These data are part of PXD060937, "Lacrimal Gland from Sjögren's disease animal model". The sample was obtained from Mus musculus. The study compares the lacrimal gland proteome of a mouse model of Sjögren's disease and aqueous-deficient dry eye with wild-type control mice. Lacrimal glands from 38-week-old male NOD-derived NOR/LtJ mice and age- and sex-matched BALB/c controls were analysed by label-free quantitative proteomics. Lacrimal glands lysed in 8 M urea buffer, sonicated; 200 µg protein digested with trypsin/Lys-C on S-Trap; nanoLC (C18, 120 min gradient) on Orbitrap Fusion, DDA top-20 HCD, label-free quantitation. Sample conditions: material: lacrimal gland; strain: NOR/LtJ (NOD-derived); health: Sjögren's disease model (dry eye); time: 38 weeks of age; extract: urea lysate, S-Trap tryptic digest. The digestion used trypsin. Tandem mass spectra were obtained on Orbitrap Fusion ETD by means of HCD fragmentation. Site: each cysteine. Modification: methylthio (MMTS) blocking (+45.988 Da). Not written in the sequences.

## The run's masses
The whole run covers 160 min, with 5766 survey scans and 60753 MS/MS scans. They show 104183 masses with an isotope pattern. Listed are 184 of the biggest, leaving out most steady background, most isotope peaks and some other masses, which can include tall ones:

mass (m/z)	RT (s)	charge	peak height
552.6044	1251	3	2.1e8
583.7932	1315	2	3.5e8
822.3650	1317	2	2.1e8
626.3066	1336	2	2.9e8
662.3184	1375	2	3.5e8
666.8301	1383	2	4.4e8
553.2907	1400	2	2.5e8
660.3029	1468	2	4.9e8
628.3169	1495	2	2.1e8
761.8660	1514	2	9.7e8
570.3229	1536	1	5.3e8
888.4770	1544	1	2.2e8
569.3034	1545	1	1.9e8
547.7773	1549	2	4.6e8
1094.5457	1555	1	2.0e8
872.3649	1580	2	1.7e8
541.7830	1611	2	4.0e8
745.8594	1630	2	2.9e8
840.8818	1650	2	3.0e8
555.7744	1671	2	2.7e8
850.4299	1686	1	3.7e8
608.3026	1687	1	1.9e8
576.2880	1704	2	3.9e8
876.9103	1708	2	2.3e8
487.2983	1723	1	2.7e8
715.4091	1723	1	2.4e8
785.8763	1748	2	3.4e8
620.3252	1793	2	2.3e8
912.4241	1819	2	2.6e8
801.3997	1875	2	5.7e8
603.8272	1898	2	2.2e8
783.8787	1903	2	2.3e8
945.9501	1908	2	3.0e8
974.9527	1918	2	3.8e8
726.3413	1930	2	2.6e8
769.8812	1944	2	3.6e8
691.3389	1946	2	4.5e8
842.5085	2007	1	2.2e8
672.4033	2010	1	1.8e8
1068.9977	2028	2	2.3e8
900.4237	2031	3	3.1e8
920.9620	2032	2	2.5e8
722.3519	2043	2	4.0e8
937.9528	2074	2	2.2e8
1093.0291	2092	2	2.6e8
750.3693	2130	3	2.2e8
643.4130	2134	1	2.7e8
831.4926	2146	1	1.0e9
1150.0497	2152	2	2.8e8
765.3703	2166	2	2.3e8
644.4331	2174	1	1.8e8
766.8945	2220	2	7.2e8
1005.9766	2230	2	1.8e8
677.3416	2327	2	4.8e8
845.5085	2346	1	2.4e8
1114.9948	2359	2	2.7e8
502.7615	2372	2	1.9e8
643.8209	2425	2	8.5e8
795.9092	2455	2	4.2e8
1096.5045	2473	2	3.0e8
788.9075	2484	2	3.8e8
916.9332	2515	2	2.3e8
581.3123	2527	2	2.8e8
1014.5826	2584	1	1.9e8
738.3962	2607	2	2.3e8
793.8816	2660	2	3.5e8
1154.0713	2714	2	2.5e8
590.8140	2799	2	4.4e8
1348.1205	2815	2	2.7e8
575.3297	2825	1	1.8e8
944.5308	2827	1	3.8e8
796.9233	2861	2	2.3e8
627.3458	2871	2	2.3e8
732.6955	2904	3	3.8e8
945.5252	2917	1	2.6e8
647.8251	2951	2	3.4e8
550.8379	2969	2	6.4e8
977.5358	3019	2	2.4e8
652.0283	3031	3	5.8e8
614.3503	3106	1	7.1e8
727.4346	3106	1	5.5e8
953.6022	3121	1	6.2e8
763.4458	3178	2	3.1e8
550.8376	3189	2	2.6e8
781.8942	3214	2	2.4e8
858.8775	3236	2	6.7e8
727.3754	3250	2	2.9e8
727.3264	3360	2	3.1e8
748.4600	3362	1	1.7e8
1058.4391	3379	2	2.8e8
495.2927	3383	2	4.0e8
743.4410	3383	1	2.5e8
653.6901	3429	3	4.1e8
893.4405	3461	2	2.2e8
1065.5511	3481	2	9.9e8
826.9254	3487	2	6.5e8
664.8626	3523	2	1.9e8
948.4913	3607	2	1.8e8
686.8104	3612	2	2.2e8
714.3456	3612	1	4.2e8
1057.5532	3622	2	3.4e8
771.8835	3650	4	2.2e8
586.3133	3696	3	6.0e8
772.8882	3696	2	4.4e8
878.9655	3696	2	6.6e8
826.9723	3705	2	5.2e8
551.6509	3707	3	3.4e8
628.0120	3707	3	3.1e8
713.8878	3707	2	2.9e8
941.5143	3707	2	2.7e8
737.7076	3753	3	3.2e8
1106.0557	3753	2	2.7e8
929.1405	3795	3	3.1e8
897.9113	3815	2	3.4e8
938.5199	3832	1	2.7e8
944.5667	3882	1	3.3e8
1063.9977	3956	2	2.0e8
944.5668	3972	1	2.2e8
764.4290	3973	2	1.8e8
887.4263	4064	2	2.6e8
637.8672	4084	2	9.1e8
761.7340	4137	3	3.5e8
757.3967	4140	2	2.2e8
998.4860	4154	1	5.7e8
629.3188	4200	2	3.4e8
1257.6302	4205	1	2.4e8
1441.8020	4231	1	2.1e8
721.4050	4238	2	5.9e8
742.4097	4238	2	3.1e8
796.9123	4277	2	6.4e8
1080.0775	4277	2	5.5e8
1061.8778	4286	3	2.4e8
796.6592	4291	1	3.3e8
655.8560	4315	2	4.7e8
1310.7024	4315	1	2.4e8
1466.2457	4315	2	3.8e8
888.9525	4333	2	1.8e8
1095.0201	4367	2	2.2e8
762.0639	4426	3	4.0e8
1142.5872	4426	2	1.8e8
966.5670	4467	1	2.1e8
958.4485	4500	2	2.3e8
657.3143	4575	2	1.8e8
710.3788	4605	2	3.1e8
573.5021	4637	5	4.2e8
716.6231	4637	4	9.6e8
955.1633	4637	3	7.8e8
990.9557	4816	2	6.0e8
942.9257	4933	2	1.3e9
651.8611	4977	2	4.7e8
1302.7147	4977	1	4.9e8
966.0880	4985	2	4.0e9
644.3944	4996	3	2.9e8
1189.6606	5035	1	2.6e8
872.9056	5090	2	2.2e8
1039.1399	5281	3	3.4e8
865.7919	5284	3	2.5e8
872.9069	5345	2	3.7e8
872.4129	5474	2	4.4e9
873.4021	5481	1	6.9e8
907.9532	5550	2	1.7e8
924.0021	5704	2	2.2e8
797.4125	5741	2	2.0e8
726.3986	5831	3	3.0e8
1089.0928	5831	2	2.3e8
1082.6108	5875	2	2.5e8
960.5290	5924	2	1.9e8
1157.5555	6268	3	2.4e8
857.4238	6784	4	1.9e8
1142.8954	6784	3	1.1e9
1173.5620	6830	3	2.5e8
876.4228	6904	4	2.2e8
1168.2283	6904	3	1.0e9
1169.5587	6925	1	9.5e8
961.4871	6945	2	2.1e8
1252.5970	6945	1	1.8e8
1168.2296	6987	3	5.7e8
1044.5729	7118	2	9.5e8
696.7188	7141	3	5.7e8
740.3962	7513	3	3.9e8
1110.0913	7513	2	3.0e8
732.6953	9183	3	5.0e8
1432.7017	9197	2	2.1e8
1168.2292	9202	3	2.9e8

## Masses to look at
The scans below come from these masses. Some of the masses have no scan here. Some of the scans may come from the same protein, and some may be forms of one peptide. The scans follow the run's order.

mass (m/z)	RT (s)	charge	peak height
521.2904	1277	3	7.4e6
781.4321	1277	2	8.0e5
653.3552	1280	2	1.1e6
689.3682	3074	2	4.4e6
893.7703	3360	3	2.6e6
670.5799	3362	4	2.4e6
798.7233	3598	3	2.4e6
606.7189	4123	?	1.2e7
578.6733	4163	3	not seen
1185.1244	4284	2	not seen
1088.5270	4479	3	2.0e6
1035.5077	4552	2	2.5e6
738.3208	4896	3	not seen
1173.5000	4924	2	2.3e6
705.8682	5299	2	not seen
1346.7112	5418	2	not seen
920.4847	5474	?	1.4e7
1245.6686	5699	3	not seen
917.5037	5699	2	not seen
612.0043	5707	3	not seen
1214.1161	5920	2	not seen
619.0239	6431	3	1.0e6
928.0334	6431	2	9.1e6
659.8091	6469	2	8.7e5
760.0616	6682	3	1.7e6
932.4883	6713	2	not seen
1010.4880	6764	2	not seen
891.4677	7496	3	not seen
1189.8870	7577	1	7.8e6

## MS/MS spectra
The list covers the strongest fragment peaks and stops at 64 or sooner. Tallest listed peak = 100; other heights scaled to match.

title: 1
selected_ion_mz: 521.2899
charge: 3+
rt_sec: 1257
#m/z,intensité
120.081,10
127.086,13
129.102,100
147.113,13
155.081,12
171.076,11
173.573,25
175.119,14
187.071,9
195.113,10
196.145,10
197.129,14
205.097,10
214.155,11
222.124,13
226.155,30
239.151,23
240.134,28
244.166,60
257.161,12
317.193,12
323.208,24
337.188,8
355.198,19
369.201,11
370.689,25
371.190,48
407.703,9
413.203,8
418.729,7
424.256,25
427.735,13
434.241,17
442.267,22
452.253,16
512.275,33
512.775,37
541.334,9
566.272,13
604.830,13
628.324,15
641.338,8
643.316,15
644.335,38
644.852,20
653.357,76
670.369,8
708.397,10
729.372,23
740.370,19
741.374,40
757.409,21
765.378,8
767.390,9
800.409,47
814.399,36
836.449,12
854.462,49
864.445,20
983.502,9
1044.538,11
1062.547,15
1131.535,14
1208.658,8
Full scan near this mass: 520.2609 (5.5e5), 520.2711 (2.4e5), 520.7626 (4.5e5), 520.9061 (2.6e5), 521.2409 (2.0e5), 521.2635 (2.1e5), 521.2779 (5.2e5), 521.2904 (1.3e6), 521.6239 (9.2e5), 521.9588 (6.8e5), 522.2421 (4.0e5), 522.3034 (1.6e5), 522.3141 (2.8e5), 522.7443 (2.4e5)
Ranking: {"KQPPKEPSEVPTPK": 0.99}
From: High mobility group protein HMG-I/HMG-Y (Q3TVP0)
What each peak is: [(120.081, "b2-H2O++"), (129.102, "y1-H2O"), (147.113, "y1"), (226.155, "y2-H2O"), (239.151, "b2-H2O"), (240.134, "b2-NH3"), (244.166, "y2"), (257.161, "b2"), (323.208, "int PPK"), (337.188, "b3-NH3"), (355.198, "int PKE"), (413.203, "int PSEV"), (418.729, "y8-H2O++"), (424.256, "y4-H2O"), (427.735, "y8++"), (434.241, "b4-NH3"), (442.267, "y4"), (452.253, "int PPKE"), (541.334, "y5"), (604.830, "y11++"), (653.357, "y12++"), (708.397, "b6"), (757.409, "y7"), (836.449, "y8-H2O"), (854.462, "y8"), (983.502, "y9"), (1208.658, "y11")]

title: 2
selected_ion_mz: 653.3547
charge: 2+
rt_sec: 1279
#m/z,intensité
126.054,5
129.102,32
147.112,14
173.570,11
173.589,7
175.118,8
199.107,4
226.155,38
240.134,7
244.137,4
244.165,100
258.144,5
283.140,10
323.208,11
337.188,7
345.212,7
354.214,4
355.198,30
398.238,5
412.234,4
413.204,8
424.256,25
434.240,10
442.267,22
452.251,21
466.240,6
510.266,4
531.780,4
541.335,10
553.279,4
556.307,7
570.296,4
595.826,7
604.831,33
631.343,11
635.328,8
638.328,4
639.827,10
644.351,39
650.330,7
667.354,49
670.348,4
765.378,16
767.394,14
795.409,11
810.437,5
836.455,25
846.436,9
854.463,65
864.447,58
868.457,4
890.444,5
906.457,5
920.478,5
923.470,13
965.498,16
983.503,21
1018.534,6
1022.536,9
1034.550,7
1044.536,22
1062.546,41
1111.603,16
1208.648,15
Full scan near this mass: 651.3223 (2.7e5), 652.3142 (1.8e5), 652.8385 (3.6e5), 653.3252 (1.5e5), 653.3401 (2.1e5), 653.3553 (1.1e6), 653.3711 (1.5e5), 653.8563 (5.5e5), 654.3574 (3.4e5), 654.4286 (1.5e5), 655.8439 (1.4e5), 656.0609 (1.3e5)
Against scan 1, this peptide measures about 256.15 Da lighter. The peaks in common include that scan's y1, y2, y4, y5, y8, y9, y11 and y11++. Shifted by that mass: that scan's b6 to 452.251 (b4 here).
Ranking: {"PPKEPSEVPTPK": 0.99}
From: High mobility group protein HMG-I/HMG-Y (Q3TVP0)
What each peak is: [(129.102, "y1-H2O"), (147.112, "y1"), (199.107, "int PT"), (226.155, "y2-H2O"), (240.134, "int KE-H2O"), (244.165, "y2"), (258.144, "int KE"), (323.208, "b3"), (337.188, "int PKE-H2O"), (345.212, "y3"), (355.198, "int PKE"), (413.204, "int PSEV"), (424.256, "y4-H2O"), (434.240, "b4-H2O"), (442.267, "y4"), (452.251, "b4"), (531.780, "b10++"), (541.335, "y5"), (556.307, "y10++"), (595.826, "y11-H2O++"), (604.831, "y11++"), (644.351, "precursor-H2O++"), (765.378, "b7"), (836.455, "y8-H2O"), (846.436, "b8-H2O"), (854.463, "y8"), (864.447, "b8"), (965.498, "y9-H2O"), (983.503, "y9"), (1034.550, "a10"), (1044.536, "b10-H2O"), (1062.546, "b10"), (1111.603, "y10"), (1208.648, "y11")]

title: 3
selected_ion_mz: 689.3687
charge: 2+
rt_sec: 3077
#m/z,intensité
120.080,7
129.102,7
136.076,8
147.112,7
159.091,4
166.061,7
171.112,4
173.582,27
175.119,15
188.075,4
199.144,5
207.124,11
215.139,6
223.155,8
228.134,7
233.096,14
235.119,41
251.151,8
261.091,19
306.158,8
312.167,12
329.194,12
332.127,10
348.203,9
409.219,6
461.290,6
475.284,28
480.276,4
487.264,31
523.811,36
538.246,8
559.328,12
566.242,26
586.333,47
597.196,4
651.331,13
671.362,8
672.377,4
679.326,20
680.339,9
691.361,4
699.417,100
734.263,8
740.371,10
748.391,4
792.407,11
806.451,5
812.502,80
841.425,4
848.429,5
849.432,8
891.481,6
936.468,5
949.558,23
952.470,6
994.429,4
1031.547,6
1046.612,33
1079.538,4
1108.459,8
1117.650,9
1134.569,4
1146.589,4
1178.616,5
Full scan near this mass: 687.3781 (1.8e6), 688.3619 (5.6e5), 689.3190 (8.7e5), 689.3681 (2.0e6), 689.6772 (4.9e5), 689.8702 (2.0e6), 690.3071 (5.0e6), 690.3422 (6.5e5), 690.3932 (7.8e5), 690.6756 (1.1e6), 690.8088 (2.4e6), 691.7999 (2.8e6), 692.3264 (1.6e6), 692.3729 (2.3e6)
Ranking: {"(+42.01)-M(+15.99)AALRALRCLR": 0.85}
From: NADH dehydrogenase [ubiquinone] iron-sulfur protein 2, mitochondrial (Ndufs2, Q91WD5)
What each peak is: [(175.119, "y1"), (233.096, "a2"), (261.091, "b2"), (332.127, "b3"), (523.811, "y8++"), (559.328, "y9++"), (586.333, "y10-NH3++"), (1046.612, "y8"), (1117.650, "y9")]

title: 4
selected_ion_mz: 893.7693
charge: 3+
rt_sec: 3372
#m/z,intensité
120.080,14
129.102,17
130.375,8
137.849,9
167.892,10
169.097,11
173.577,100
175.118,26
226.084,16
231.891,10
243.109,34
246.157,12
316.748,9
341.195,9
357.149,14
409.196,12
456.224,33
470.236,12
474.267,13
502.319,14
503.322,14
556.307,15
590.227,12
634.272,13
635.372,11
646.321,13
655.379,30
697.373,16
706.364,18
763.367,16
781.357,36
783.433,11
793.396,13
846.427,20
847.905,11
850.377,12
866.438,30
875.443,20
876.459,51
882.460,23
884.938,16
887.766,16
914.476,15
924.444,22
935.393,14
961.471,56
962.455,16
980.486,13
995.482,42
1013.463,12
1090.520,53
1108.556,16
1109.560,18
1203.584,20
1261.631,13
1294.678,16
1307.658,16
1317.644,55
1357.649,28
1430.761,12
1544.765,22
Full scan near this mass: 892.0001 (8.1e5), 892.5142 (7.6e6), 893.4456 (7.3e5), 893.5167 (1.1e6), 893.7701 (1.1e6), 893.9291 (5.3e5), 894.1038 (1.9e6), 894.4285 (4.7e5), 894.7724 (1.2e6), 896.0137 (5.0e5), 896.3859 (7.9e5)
Ranking: {"KENALVQMADGSQAQLAMSHLN(+0.98)GHK": 0.98}
From: Polypyrimidine tract-binding protein 1 (Ptbp1, P17225)
What each peak is: [(129.102, "y1-H2O"), (341.195, "y3"), (456.224, "y4"), (556.307, "b5"), (655.379, "b6"), (706.364, "y6"), (783.433, "b7"), (793.396, "y7"), (847.905, "y16++"), (887.766, "precursor-H2O+++"), (914.476, "b8"), (924.444, "y8"), (995.482, "y9"), (1108.556, "y10"), (1109.560, "y10 isotope"), (1307.658, "y12")]

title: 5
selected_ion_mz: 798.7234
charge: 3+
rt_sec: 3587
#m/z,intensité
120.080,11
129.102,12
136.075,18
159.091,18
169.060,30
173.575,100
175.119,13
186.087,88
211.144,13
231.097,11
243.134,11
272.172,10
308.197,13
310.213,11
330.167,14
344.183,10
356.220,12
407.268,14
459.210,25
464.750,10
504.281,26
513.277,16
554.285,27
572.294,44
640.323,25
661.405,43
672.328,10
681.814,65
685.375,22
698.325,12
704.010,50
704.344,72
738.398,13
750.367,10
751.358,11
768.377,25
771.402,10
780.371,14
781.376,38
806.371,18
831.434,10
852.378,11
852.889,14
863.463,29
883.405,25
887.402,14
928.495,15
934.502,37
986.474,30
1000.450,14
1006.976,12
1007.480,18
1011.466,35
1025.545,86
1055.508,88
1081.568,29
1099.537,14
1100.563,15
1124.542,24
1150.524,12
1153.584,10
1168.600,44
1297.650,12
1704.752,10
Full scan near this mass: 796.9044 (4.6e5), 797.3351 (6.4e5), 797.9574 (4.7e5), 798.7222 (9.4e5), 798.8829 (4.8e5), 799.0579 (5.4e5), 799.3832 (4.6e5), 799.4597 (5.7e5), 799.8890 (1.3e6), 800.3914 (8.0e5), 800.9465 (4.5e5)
Ranking: {"GQVPPLVTTECVIQDQGHSSPR": 0.99}
From: SEC24 homolog D, COPII coat complex component (Sec24d, Q6NXL1)
What each peak is: [(169.060, "b2-NH3"), (175.119, "y1"), (186.087, "b2"), (272.172, "y2"), (308.197, "int PPL"), (310.213, "int PLV"), (407.268, "int VPPL"), (640.323, "y6"), (704.010, "y19+++"), (704.344, "y19+++ isotope"), (750.367, "y7-H2O"), (751.358, "y7-NH3"), (768.377, "y7"), (852.378, "y15++"), (883.405, "y8"), (1006.976, "y18++"), (1007.480, "y18++ isotope"), (1011.466, "y9"), (1055.508, "y19++"), (1124.542, "y10")]

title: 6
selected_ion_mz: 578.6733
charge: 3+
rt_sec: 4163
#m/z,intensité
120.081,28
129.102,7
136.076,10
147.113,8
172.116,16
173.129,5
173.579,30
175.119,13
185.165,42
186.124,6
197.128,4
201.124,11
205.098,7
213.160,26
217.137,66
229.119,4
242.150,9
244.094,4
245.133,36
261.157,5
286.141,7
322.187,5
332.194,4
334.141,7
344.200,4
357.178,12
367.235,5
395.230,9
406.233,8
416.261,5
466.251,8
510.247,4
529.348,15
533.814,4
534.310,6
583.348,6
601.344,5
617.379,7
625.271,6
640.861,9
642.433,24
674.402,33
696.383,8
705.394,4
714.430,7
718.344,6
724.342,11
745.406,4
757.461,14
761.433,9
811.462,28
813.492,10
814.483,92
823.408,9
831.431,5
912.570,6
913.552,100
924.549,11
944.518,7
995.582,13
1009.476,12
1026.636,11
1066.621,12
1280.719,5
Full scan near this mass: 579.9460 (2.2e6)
Ranking: {"LVLQDVAALHGPVVFR": 0.99}
From: L-amino-acid oxidase (Il4i1, O09046)
What each peak is: [(120.081, "imm F"), (175.119, "y1"), (185.165, "a2"), (213.160, "b2"), (242.150, "int VAA"), (286.141, "int DVA"), (322.187, "y2"), (357.178, "int LQD"), (406.233, "y7++"), (533.814, "y10++"), (583.348, "y11++"), (617.379, "y5"), (640.861, "y12++"), (674.402, "y6"), (696.383, "y13-NH3++"), (761.433, "y14++"), (811.462, "y7"), (924.549, "y8"), (995.582, "y9"), (1066.621, "y10"), (1280.719, "y12")]

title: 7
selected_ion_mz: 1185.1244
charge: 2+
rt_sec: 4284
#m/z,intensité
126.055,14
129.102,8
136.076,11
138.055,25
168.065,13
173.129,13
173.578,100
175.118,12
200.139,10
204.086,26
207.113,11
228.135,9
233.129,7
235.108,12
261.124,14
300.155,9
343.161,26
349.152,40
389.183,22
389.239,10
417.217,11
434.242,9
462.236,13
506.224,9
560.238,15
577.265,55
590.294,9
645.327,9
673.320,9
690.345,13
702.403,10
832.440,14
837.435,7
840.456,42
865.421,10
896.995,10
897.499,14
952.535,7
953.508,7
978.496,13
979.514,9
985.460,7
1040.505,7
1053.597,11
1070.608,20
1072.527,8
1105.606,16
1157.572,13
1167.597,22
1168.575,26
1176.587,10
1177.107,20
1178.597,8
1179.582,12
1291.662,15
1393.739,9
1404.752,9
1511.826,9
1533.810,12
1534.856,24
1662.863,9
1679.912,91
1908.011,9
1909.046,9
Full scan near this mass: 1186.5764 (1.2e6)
Ranking: {"AYNIDIPATQQTTHIEALLEK": 0.99}
From: Structural maintenance of chromosomes flexible hinge domain-containing protein 1 (Smchd1, Q6P5D8)
What each peak is: [(129.102, "y1-H2O"), (136.076, "imm Y"), (207.113, "a2"), (235.108, "b2"), (343.161, "int NID"), (349.152, "b3"), (389.239, "y3"), (434.242, "a4"), (462.236, "b4"), (506.224, "int YNID"), (560.238, "b5-NH3"), (577.265, "b5"), (673.320, "b6-NH3"), (690.345, "b6"), (702.403, "y6"), (840.456, "y15++"), (896.995, "y16++"), (897.499, "y16++ isotope"), (952.535, "y8"), (1053.597, "y9"), (1393.739, "y12-NH3"), (1511.826, "y13"), (1662.863, "y15-NH3"), (1679.912, "y15"), (1908.011, "y17")]

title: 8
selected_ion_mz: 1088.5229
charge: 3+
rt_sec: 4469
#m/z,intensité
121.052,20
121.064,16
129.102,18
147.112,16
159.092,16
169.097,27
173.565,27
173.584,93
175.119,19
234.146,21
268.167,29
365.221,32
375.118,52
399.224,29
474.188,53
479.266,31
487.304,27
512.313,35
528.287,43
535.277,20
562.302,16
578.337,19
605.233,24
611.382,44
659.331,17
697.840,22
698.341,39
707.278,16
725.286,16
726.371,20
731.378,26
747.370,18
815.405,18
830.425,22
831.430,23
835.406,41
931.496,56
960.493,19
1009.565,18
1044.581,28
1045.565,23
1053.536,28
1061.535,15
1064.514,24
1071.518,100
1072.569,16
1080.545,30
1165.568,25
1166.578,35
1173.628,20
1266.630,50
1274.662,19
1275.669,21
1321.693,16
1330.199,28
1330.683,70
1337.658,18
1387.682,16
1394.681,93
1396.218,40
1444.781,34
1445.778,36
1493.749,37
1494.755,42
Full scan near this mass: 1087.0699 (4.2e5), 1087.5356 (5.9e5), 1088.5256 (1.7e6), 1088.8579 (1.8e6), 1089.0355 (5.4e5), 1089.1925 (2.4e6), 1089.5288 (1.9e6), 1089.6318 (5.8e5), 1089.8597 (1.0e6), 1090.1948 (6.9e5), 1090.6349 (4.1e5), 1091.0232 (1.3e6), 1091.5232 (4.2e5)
Ranking: {"GCPAVMPIDHVYGTLGIVGATTTQHYSDVSK": 0.90}
From: Periostin (Postn, Q62009)
What each peak is: [(129.102, "y1-H2O"), (147.112, "y1"), (234.146, "y2"), (268.167, "int PAV"), (375.118, "b4"), (474.188, "b5"), (535.277, "y5"), (562.302, "int PIDHV"), (605.233, "b6"), (697.840, "y13++"), (698.341, "y6"), (747.370, "y14++"), (835.406, "y7"), (1064.514, "y9"), (1165.568, "y10"), (1166.578, "y10 isotope"), (1266.630, "y11"), (1321.693, "y25-NH3++"), (1330.199, "y25++"), (1337.658, "y12"), (1394.681, "y13"), (1493.749, "y14"), (1494.755, "y14 isotope")]

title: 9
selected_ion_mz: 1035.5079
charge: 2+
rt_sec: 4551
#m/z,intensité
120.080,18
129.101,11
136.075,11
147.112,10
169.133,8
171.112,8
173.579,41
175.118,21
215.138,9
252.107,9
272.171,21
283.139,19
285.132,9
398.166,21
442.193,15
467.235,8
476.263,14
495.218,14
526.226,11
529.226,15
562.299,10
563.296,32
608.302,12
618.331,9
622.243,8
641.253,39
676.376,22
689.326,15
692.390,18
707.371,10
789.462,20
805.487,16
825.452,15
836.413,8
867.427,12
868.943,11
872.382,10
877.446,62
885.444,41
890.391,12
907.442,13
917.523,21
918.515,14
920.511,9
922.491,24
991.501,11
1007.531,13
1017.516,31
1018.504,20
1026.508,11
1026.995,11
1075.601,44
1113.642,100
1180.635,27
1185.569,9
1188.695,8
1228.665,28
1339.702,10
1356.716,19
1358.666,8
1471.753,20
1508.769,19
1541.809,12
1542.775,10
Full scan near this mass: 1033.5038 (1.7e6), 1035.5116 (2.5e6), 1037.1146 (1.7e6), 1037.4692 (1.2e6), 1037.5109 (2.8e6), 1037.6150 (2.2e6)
Ranking: {"GEEPGQDQDPVQLLSGFPR with an M+1 precursor": 0.90}
From: UBX domain-containing protein 1 (Ubxn1, Q922Y1)
What each peak is: [(120.080, "imm F"), (175.118, "y1"), (272.171, "y2"), (283.139, "int PGQ"), (398.166, "int PGQD"), (476.263, "y4"), (526.226, "int PGQDQ"), (563.296, "y5"), (641.253, "int PGQDQD"), (676.376, "y6"), (789.462, "y7"), (868.943, "y16-NH3++"), (877.446, "y16++"), (917.523, "y8"), (1113.642, "y10"), (1228.665, "y11"), (1339.702, "y12-NH3"), (1356.716, "y12"), (1471.753, "y13")]

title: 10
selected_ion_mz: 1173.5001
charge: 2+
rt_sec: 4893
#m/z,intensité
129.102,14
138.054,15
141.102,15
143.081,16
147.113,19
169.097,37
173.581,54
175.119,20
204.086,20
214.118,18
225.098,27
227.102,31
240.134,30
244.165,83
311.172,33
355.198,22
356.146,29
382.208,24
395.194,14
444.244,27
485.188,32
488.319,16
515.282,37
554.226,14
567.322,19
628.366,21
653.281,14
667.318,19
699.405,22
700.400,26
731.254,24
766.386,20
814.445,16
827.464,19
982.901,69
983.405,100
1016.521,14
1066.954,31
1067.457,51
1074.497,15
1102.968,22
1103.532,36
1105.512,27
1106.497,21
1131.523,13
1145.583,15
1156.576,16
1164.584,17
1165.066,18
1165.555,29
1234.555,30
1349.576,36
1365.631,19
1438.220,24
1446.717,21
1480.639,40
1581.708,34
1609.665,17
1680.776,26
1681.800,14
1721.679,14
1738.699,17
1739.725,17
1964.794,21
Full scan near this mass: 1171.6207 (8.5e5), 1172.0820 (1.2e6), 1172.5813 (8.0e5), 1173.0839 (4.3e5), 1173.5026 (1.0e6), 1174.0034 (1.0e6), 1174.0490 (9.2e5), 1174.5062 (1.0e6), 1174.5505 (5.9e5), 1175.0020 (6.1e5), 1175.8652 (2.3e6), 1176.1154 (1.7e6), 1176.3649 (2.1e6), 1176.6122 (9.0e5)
Ranking: {"AAAPAPEEEMDECEQALAAEPK": 0.99}
From: Elongation factor 1-gamma (Eef1g, Q9D8N0)
What each peak is: [(129.102, "y1-H2O"), (143.081, "b2"), (147.113, "y1"), (214.118, "b3"), (240.134, "int AAP"), (244.165, "y2"), (311.172, "b4"), (355.198, "y3-H2O"), (356.146, "int PEE"), (382.208, "b5"), (395.194, "int PAPE"), (444.244, "y4"), (485.188, "int PEEE"), (515.282, "y5"), (628.366, "y6"), (653.281, "int PAPEEE"), (699.405, "y7"), (731.254, "int PEEEMD"), (827.464, "y8"), (982.901, "y17++"), (983.405, "y17++ isotope"), (1066.954, "y19++"), (1067.457, "y19++ isotope"), (1105.512, "y10"), (1234.555, "y11"), (1349.576, "y12"), (1609.665, "y14"), (1721.679, "y15-NH3"), (1738.699, "y15"), (1964.794, "y17")]

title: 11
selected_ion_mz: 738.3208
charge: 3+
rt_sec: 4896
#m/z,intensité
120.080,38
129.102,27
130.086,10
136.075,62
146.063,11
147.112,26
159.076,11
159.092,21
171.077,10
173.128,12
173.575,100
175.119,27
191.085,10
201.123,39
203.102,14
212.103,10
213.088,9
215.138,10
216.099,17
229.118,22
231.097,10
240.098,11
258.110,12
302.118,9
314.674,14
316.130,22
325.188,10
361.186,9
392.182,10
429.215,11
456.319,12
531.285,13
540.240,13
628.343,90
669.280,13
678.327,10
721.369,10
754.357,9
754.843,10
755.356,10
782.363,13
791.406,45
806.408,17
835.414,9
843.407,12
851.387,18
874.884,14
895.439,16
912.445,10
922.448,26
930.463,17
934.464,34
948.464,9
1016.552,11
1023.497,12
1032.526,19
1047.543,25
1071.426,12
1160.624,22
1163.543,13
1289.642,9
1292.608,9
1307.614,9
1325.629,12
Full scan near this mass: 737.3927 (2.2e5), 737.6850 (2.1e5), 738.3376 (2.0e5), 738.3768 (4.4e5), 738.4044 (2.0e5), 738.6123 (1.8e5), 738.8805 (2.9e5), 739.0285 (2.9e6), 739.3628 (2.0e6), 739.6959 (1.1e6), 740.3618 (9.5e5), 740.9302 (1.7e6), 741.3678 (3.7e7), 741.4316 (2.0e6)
Ranking: {"MSTEQENTEMHLIECMLK": 0.90}
From: Component of Sp100-rs (Csprs, Q99388) (or a close relative)
What each peak is: [(129.102, "y1-H2O"), (130.086, "y1-NH3"), (147.112, "y1"), (191.085, "a2"), (302.118, "b3-H2O"), (540.240, "y4"), (669.280, "y5"), (754.357, "y12++"), (782.363, "y6"), (895.439, "y7"), (1163.543, "y9"), (1292.608, "y10")]

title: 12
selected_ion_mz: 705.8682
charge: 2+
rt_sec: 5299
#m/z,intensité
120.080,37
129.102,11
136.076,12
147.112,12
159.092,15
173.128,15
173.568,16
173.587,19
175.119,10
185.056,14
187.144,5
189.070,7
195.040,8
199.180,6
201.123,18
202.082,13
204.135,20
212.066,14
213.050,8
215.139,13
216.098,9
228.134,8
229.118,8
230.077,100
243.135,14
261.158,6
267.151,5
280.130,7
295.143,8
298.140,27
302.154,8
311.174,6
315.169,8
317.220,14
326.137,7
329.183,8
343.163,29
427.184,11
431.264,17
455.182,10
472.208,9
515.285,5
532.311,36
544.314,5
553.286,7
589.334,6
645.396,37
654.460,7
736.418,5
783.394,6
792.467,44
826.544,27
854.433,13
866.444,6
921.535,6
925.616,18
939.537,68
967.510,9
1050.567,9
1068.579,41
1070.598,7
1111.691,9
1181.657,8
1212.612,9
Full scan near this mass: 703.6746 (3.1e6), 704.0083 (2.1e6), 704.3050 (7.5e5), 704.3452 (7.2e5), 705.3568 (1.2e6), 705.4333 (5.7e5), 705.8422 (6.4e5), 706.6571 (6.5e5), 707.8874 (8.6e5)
Ranking: {"DNLEFFLTNLGK": 0.99}
From: Fatty acid synthase (Fasn, P19096)
What each peak is: [(120.080, "imm F"), (129.102, "y1-H2O"), (147.112, "y1"), (187.144, "int LT-CO"), (202.082, "a2"), (204.135, "y2"), (212.066, "b2-H2O"), (213.050, "b2-NH3"), (215.139, "int LT"), (216.098, "int TN"), (228.134, "int NL"), (230.077, "b2"), (243.135, "int LE"), (267.151, "int FF-CO"), (295.143, "int FF"), (311.174, "int LTN-H2O"), (315.169, "a3"), (317.220, "y3"), (326.137, "b3-NH3"), (329.183, "int LTN"), (343.163, "b3"), (431.264, "y4"), (455.182, "b4-NH3"), (472.208, "b4"), (515.285, "y5-NH3"), (532.311, "y5"), (645.396, "y6"), (792.467, "y7"), (921.535, "y8-H2O"), (939.537, "y8"), (1050.567, "y9-H2O"), (1068.579, "y9"), (1181.657, "y10")]

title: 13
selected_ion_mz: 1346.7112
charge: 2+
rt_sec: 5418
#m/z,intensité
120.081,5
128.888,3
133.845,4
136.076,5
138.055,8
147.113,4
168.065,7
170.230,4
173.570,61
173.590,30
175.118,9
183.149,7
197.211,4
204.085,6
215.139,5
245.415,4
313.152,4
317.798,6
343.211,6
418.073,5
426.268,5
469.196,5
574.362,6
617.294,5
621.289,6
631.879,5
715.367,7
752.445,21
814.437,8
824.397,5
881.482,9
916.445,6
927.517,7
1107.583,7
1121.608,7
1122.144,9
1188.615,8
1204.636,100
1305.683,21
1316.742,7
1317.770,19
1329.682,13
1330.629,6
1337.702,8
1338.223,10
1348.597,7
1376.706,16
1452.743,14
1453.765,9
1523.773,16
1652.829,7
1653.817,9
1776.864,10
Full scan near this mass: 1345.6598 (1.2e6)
Ranking: {"LLVGSTDQLLEAFTPPEEPALQPAR": 0.99}
From: Ribosome biogenesis protein BOP1 (Bop1, P97452)
What each peak is: [(120.081, "imm F"), (175.118, "y1"), (343.211, "y3"), (621.289, "int PPEEPA"), (752.445, "y7"), (814.437, "b8"), (881.482, "y8"), (927.517, "b9"), (1107.583, "y10"), (1204.636, "y11"), (1305.683, "y12"), (1337.702, "precursor-H2O++"), (1338.223, "precursor-NH3++"), (1452.743, "y13"), (1523.773, "y14"), (1652.829, "y15")]

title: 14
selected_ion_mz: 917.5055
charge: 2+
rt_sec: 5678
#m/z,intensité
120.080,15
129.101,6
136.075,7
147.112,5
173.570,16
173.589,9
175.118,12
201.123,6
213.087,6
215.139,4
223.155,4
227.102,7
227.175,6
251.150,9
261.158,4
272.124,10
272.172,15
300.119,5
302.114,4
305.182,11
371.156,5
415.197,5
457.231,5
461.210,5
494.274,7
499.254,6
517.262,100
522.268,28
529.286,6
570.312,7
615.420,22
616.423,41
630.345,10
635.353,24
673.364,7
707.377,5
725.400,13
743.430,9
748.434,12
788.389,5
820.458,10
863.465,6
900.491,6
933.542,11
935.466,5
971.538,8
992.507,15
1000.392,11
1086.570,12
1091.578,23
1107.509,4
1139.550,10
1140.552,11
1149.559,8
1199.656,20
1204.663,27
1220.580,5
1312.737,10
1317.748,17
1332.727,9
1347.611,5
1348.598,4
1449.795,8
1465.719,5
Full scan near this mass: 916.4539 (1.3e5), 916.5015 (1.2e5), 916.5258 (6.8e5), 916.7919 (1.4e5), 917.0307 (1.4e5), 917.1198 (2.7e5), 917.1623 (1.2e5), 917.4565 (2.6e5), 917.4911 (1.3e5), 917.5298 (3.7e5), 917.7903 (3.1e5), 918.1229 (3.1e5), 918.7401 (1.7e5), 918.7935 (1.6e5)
Ranking: {"N(+0.98)GVIHLIDEVLIPDSAK": 0.98}
From: Periostin (Postn, Q62009)
What each peak is: [(129.101, "y1-H2O"), (147.112, "y1"), (201.123, "y2-NH3"), (213.087, "int PD"), (223.155, "int IH-CO"), (227.175, "int LI"), (251.150, "int IH"), (272.124, "b3"), (300.119, "int PDS"), (305.182, "y3"), (371.156, "int PDSA"), (457.231, "int IDEV"), (494.274, "a5"), (499.254, "y5-H2O"), (517.262, "y5"), (522.268, "b5"), (630.345, "y6"), (635.353, "b6"), (725.400, "y13++"), (743.430, "y7"), (748.434, "b7"), (863.465, "b8"), (971.538, "y9"), (992.507, "b9"), (1086.570, "y10"), (1091.578, "b10"), (1199.656, "y11"), (1204.663, "b11"), (1312.737, "y12"), (1317.748, "b12"), (1449.795, "y13")]

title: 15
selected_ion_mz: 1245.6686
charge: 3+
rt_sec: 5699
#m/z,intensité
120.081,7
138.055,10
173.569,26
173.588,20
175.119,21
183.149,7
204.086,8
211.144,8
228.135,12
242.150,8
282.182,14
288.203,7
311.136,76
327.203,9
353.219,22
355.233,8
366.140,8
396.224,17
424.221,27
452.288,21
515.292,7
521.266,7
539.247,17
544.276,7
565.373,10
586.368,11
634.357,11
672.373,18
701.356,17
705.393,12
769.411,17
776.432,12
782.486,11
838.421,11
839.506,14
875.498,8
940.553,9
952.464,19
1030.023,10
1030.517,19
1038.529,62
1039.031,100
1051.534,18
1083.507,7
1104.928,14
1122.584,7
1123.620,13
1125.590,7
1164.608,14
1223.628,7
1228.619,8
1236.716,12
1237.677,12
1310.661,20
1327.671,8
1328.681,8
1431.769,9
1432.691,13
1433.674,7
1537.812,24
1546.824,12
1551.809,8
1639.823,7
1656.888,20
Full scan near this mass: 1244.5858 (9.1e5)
Ranking: {"(-17.03)-QAQIPLAAVIKPFADIPPNETPLYLVNHGESGPVR": 0.99}
From: SEC24 homolog D, COPII coat complex component (Sec24d, Q6NXL1)
What each peak is: [(120.081, "imm F"), (175.119, "y1"), (183.149, "int IP-CO"), (211.144, "int IP"), (242.150, "int QI"), (282.182, "int PLA"), (311.136, "b3"), (327.203, "int LVN"), (353.219, "int PLAA"), (355.233, "int LAAV"), (396.224, "a4"), (424.221, "b4"), (452.288, "int QIPL"), (515.292, "y5"), (521.266, "b5"), (539.247, "int PPNET"), (544.276, "int PFADI"), (565.373, "int PLAAVI"), (634.357, "b6"), (701.356, "y7"), (705.393, "b7"), (769.411, "y14++"), (776.432, "b8"), (838.421, "y8"), (875.498, "b9"), (952.464, "y9"), (1030.023, "y19-NH3++"), (1030.517, "y19-NH3++ isotope"), (1038.529, "y19++"), (1039.031, "y19++ isotope"), (1051.534, "y10"), (1164.608, "y11"), (1310.661, "y12-NH3"), (1327.671, "y12"), (1328.681, "y12 isotope"), (1537.812, "y14")]

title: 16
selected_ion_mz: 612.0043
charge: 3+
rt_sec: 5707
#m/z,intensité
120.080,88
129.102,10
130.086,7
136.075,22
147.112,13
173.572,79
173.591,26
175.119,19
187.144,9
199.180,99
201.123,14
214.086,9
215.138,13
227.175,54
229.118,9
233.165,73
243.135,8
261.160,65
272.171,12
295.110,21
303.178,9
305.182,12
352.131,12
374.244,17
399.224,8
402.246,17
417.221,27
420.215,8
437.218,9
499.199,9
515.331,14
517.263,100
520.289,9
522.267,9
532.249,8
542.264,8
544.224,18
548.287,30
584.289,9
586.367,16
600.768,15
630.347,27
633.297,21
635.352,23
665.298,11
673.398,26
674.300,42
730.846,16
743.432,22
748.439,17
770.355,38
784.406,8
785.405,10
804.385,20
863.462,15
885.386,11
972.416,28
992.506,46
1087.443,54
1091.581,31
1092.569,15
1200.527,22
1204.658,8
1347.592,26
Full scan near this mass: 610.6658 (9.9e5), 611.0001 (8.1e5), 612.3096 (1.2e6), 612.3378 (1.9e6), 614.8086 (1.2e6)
The same neutral mass as scan 14, in a different charge state and at about the same time. Shared peaks include scan 14's b9, b10, b11, y1, y3, y5, y6 and y7.
Ranking: {"N(+0.98)GVIHLIDEVLIPDSAK": 0.95}
From: Periostin (Postn, Q62009)
What each peak is: [(129.102, "y1-H2O"), (130.086, "y1-NH3"), (147.112, "y1"), (201.123, "y2-NH3"), (305.182, "y3"), (517.263, "y5"), (522.267, "b5"), (630.347, "y6"), (635.352, "b6"), (743.432, "y7"), (748.439, "b7"), (863.462, "b8"), (992.506, "b9"), (1091.581, "b10"), (1204.658, "b11")]

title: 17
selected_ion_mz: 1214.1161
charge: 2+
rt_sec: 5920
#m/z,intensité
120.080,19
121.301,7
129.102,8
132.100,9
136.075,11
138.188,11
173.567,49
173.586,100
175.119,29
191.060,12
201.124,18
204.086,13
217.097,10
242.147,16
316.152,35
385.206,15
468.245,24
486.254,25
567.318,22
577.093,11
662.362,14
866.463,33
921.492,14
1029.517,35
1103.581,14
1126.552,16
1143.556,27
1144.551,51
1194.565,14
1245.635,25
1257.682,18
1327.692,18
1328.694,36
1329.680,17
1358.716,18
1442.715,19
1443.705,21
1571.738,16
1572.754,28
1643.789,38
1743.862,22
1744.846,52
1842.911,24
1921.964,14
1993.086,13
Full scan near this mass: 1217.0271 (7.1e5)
Ranking: {"TVDIGVVTAEDALNYGFSGVMLR": 0.99}
From: NADH dehydrogenase [ubiquinone] iron-sulfur protein 2, mitochondrial (Ndufs2, Q91WD5)
What each peak is: [(120.080, "imm F"), (136.075, "imm Y"), (175.119, "y1"), (201.124, "b2"), (316.152, "b3"), (385.206, "int VDIG"), (468.245, "b5-H2O"), (486.254, "b5"), (567.318, "b6-H2O"), (662.362, "y6"), (866.463, "y8"), (1029.517, "y9"), (1126.552, "y10-NH3"), (1143.556, "y10"), (1327.692, "y12"), (1442.715, "y13"), (1571.738, "y14"), (1572.754, "y14 isotope"), (1743.862, "y16"), (1842.911, "y17")]

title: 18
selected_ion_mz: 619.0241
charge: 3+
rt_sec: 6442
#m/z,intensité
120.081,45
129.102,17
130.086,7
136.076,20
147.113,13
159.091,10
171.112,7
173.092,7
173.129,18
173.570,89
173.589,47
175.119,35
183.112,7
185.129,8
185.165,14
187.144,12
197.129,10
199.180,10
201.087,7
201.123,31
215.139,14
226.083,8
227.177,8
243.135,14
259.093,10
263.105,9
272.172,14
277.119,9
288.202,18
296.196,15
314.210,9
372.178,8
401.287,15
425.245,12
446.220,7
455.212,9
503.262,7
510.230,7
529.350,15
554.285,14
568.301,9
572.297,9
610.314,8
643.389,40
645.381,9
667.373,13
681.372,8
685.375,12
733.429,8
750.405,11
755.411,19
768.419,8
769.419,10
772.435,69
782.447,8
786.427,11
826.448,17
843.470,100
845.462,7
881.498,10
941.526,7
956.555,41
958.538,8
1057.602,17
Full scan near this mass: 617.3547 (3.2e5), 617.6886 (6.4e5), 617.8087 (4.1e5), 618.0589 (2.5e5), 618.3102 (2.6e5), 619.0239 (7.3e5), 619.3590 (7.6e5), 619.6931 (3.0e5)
Ranking: {"LSLLEELTLAENQLLR": 0.99}
From: Mimecan (Ogn, Q62000)
What each peak is: [(173.092, "int AE-CO"), (173.129, "a2"), (175.119, "y1"), (183.112, "b2-H2O"), (185.129, "int LA"), (187.144, "int LT-CO"), (197.129, "int LT-H2O"), (199.180, "int LL-CO"), (201.087, "int AE"), (201.123, "b2"), (215.139, "int LT"), (227.177, "int LL"), (243.135, "int LE"), (259.093, "int EE"), (288.202, "y2"), (296.196, "b3-H2O"), (314.210, "b3"), (372.178, "int LEE"), (401.287, "y3"), (529.350, "y4"), (643.389, "y5"), (667.373, "b6-H2O"), (685.375, "b6"), (755.411, "y6-NH3"), (772.435, "y6"), (826.448, "y7-NH3"), (843.470, "y7"), (881.498, "b8-H2O"), (956.555, "y8"), (1057.602, "y9")]

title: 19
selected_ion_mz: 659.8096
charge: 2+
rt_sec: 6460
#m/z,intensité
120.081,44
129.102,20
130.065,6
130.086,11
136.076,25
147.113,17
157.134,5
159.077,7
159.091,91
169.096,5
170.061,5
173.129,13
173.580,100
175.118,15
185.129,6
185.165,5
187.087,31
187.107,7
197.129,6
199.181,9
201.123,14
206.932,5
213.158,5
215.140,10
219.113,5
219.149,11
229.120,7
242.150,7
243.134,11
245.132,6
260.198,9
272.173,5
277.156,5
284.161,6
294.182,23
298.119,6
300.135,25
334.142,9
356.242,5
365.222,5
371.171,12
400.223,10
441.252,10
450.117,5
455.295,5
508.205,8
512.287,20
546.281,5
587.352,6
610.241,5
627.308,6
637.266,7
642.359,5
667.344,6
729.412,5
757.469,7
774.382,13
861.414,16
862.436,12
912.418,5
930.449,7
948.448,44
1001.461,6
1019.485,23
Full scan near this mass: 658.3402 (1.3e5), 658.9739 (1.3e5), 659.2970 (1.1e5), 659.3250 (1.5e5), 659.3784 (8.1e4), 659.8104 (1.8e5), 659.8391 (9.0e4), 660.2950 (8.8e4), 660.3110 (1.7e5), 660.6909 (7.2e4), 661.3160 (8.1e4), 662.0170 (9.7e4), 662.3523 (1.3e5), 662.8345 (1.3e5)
Ranking: {"(+42.01)-AWASSFDAFFK": 0.99}
From: T-cell-specific guanine nucleotide triphosphate-binding protein 1 (Tgtp1, Q62293)
What each peak is: [(120.081, "imm F"), (129.102, "y1-H2O"), (130.086, "y1-NH3"), (147.113, "y1"), (159.077, "int AS"), (159.091, "imm W"), (219.113, "int AF"), (277.156, "y2-NH3"), (294.182, "y2"), (300.135, "b2"), (334.142, "int FDA"), (371.171, "b3"), (441.252, "y3"), (512.287, "y4"), (774.382, "y6"), (861.414, "y7"), (948.448, "y8"), (1019.485, "y9")]

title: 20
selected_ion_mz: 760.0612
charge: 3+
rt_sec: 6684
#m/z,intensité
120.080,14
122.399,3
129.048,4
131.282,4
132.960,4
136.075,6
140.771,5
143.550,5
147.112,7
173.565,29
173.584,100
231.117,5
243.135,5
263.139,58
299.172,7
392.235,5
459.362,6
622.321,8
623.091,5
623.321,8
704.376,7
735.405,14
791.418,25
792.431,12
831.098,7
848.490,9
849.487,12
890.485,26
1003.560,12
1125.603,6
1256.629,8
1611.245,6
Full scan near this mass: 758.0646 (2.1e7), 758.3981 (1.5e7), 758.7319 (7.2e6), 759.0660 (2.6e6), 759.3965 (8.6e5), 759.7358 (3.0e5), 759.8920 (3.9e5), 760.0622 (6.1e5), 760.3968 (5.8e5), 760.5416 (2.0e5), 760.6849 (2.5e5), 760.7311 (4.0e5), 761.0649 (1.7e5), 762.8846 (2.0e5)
Ranking: {"INALTAASEAACLIVSVDETIK": 0.90}
From: T-complex protein 1 subunit eta (Cct7, P80313)
What each peak is: [(147.112, "y1"), (299.172, "b3"), (704.376, "y6"), (791.418, "y7"), (890.485, "y8"), (1003.560, "y9")]

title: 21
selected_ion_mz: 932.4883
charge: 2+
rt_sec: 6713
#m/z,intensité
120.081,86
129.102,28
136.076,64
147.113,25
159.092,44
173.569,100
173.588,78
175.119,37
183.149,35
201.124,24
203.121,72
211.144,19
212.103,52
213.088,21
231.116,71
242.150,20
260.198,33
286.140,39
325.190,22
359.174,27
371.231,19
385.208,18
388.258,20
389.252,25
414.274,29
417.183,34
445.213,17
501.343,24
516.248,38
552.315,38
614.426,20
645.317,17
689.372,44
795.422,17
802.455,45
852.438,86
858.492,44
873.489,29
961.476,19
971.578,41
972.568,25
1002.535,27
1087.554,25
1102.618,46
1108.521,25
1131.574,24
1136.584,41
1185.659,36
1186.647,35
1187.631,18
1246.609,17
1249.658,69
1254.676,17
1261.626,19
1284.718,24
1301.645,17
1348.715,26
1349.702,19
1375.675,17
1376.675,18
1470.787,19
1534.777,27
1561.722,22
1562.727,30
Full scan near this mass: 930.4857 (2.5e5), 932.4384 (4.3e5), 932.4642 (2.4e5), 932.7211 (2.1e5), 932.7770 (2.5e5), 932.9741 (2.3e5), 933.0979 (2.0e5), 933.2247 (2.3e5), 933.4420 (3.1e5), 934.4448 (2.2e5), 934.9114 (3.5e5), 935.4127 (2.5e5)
Ranking: {"MVVDAVM(+15.99)MLDELLQLK": 0.95}
From: T-complex protein 1 subunit eta (Cct7, P80313)
What each peak is: [(129.102, "y1-H2O"), (147.113, "y1"), (203.121, "a2"), (231.116, "b2"), (260.198, "y2"), (286.140, "int VDA"), (371.231, "y3-NH3"), (385.208, "int VVDA"), (388.258, "y3"), (445.213, "b4"), (501.343, "y4"), (516.248, "b5"), (614.426, "y5"), (858.492, "y7"), (971.578, "y8"), (1102.618, "y9"), (1185.659, "y10-CH4SO"), (1249.658, "y10"), (1284.718, "y11-CH4SO"), (1348.715, "y11"), (1470.787, "y13-CH4SO"), (1534.777, "y13")]

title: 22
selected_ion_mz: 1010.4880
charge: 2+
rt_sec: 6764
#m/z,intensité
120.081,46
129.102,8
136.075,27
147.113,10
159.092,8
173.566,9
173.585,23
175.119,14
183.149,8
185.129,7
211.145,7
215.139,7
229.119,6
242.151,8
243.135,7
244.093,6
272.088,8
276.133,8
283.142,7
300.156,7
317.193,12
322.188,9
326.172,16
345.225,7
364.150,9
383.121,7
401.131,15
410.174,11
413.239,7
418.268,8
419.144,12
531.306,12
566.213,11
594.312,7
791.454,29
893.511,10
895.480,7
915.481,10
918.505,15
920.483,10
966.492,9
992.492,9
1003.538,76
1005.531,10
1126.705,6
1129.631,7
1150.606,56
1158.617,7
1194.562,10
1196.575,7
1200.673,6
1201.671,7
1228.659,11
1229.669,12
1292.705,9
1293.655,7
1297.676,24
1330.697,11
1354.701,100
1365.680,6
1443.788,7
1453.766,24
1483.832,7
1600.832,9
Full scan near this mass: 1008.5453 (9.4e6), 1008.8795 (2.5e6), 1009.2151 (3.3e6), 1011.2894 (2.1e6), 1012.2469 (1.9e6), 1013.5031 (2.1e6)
Ranking: {"DSSEFVGFFPDFIWAVR with an M+1 precursor": 0.99}
From: Guanylate-binding protein 3 (Gbp3, Q61107)
What each peak is: [(120.081, "imm F"), (159.092, "imm W"), (175.119, "y1"), (272.088, "b3-H2O"), (345.225, "y3"), (364.150, "int SEF"), (401.131, "b4-H2O"), (419.144, "b4"), (531.306, "y4"), (566.213, "b5"), (791.454, "y6"), (1003.538, "y8"), (1150.606, "y9"), (1297.676, "y10"), (1354.701, "y11"), (1453.766, "y12"), (1600.832, "y13")]

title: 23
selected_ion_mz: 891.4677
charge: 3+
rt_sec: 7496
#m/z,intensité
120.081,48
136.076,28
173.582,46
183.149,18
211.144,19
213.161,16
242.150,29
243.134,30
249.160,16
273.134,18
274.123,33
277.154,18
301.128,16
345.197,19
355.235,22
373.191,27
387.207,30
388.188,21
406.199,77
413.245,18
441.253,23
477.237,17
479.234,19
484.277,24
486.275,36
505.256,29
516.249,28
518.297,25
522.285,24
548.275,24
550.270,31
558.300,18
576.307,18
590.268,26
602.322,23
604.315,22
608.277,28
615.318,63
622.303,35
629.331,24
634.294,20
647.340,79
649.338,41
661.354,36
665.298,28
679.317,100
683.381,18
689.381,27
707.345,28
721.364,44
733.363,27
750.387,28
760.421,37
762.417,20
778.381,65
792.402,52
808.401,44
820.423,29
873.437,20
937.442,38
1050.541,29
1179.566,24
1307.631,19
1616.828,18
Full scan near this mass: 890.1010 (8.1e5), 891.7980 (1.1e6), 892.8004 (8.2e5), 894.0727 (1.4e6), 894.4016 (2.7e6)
Ranking: {"NWISETILVPLVQEIESVSTQMR": 0.90}
From: Transmembrane protein 209 (Tmem209, Q8BRG8)
What each peak is: [(273.134, "a2"), (301.128, "b2"), (622.303, "y5"), (721.364, "y6"), (808.401, "y7"), (937.442, "y8"), (1050.541, "y9"), (1179.566, "y10"), (1307.631, "y11"), (1616.828, "y14")]

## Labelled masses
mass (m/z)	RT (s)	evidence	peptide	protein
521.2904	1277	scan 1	KQPPKEPSEVPTPK	High mobility group protein HMG-I/HMG-Y (Q3TVP0)
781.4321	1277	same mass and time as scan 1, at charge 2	KQPPKEPSEVPTPK	High mobility group protein HMG-I/HMG-Y (Q3TVP0)
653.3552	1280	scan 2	PPKEPSEVPTPK	High mobility group protein HMG-I/HMG-Y (Q3TVP0)
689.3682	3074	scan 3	(+42.01)-M(+15.99)AALRALRCLR	Ndufs2
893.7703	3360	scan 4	KENALVQMADGSQAQLAMSHLN(+0.98)GHK	Ptbp1
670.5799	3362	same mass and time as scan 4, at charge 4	KENALVQMADGSQAQLAMSHLN(+0.98)GHK	Ptbp1
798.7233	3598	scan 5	GQVPPLVTTECVIQDQGHSSPR	Sec24d
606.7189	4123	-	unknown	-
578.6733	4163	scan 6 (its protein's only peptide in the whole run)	LVLQDVAALHGPVVFR	Il4i1 (rests on one peptide)
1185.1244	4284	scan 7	AYNIDIPATQQTTHIEALLEK	Smchd1
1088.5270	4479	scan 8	GCPAVMPIDHVYGTLGIVGATTTQHYSDVSK	Postn
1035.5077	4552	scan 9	GEEPGQDQDPVQLLSGFPR with an M+1 precursor	Ubxn1
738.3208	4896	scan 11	MSTEQENTEMHLIECMLK	Csprs (or a close relative)
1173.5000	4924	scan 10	AAAPAPEEEMDECEQALAAEPK	Eef1g
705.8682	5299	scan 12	DNLEFFLTNLGK	Fasn
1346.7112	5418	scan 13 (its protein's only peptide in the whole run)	LLVGSTDQLLEAFTPPEEPALQPAR	Bop1 (rests on one peptide)
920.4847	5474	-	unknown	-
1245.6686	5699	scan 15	(-17.03)-QAQIPLAAVIKPFADIPPNETPLYLVNHGESGPVR	Sec24d
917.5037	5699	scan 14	N(+0.98)GVIHLIDEVLIPDSAK	Postn
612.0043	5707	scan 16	N(+0.98)GVIHLIDEVLIPDSAK	Postn
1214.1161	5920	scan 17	TVDIGVVTAEDALNYGFSGVMLR	Ndufs2
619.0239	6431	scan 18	LSLLEELTLAENQLLR	Ogn
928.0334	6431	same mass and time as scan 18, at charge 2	LSLLEELTLAENQLLR	Ogn
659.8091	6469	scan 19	(+42.01)-AWASSFDAFFK	Tgtp1
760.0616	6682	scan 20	INALTAASEAACLIVSVDETIK	Cct7
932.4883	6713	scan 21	MVVDAVM(+15.99)MLDELLQLK	Cct7
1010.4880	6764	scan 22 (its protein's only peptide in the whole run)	DSSEFVGFFPDFIWAVR with an M+1 precursor	Gbp3 (rests on one peptide)
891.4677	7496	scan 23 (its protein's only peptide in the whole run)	NWISETILVPLVQEIESVSTQMR	Tmem209 (rests on one peptide)
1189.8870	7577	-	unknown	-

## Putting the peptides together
- Scans 1 and 2: 2 peptides of High mobility group protein HMG-I/HMG-Y (Q3TVP0). These scans cover residues 31-44 of its 96 residues.
- Scans 3 and 17: 2 peptides of NADH dehydrogenase [ubiquinone] iron-sulfur protein 2, mitochondrial (Ndufs2, Q91WD5). These scans cover residues 1-11 and 272-294 of its 463 residues.
- Scans 5 and 15: 2 peptides of SEC24 homolog D, COPII coat complex component (Sec24d, Q6NXL1). These scans cover residues 289-310 and 328-362 of its 1032 residues.
- Scans 8, 14 and 16: 2 peptides of Periostin (Postn, Q62009). These scans cover residues 93-123 and 357-373 of its 838 residues.
- Scans 20 and 21: 2 peptides of T-complex protein 1 subunit eta (Cct7, P80313). These scans cover residues 178-193 and 500-521 of its 544 residues.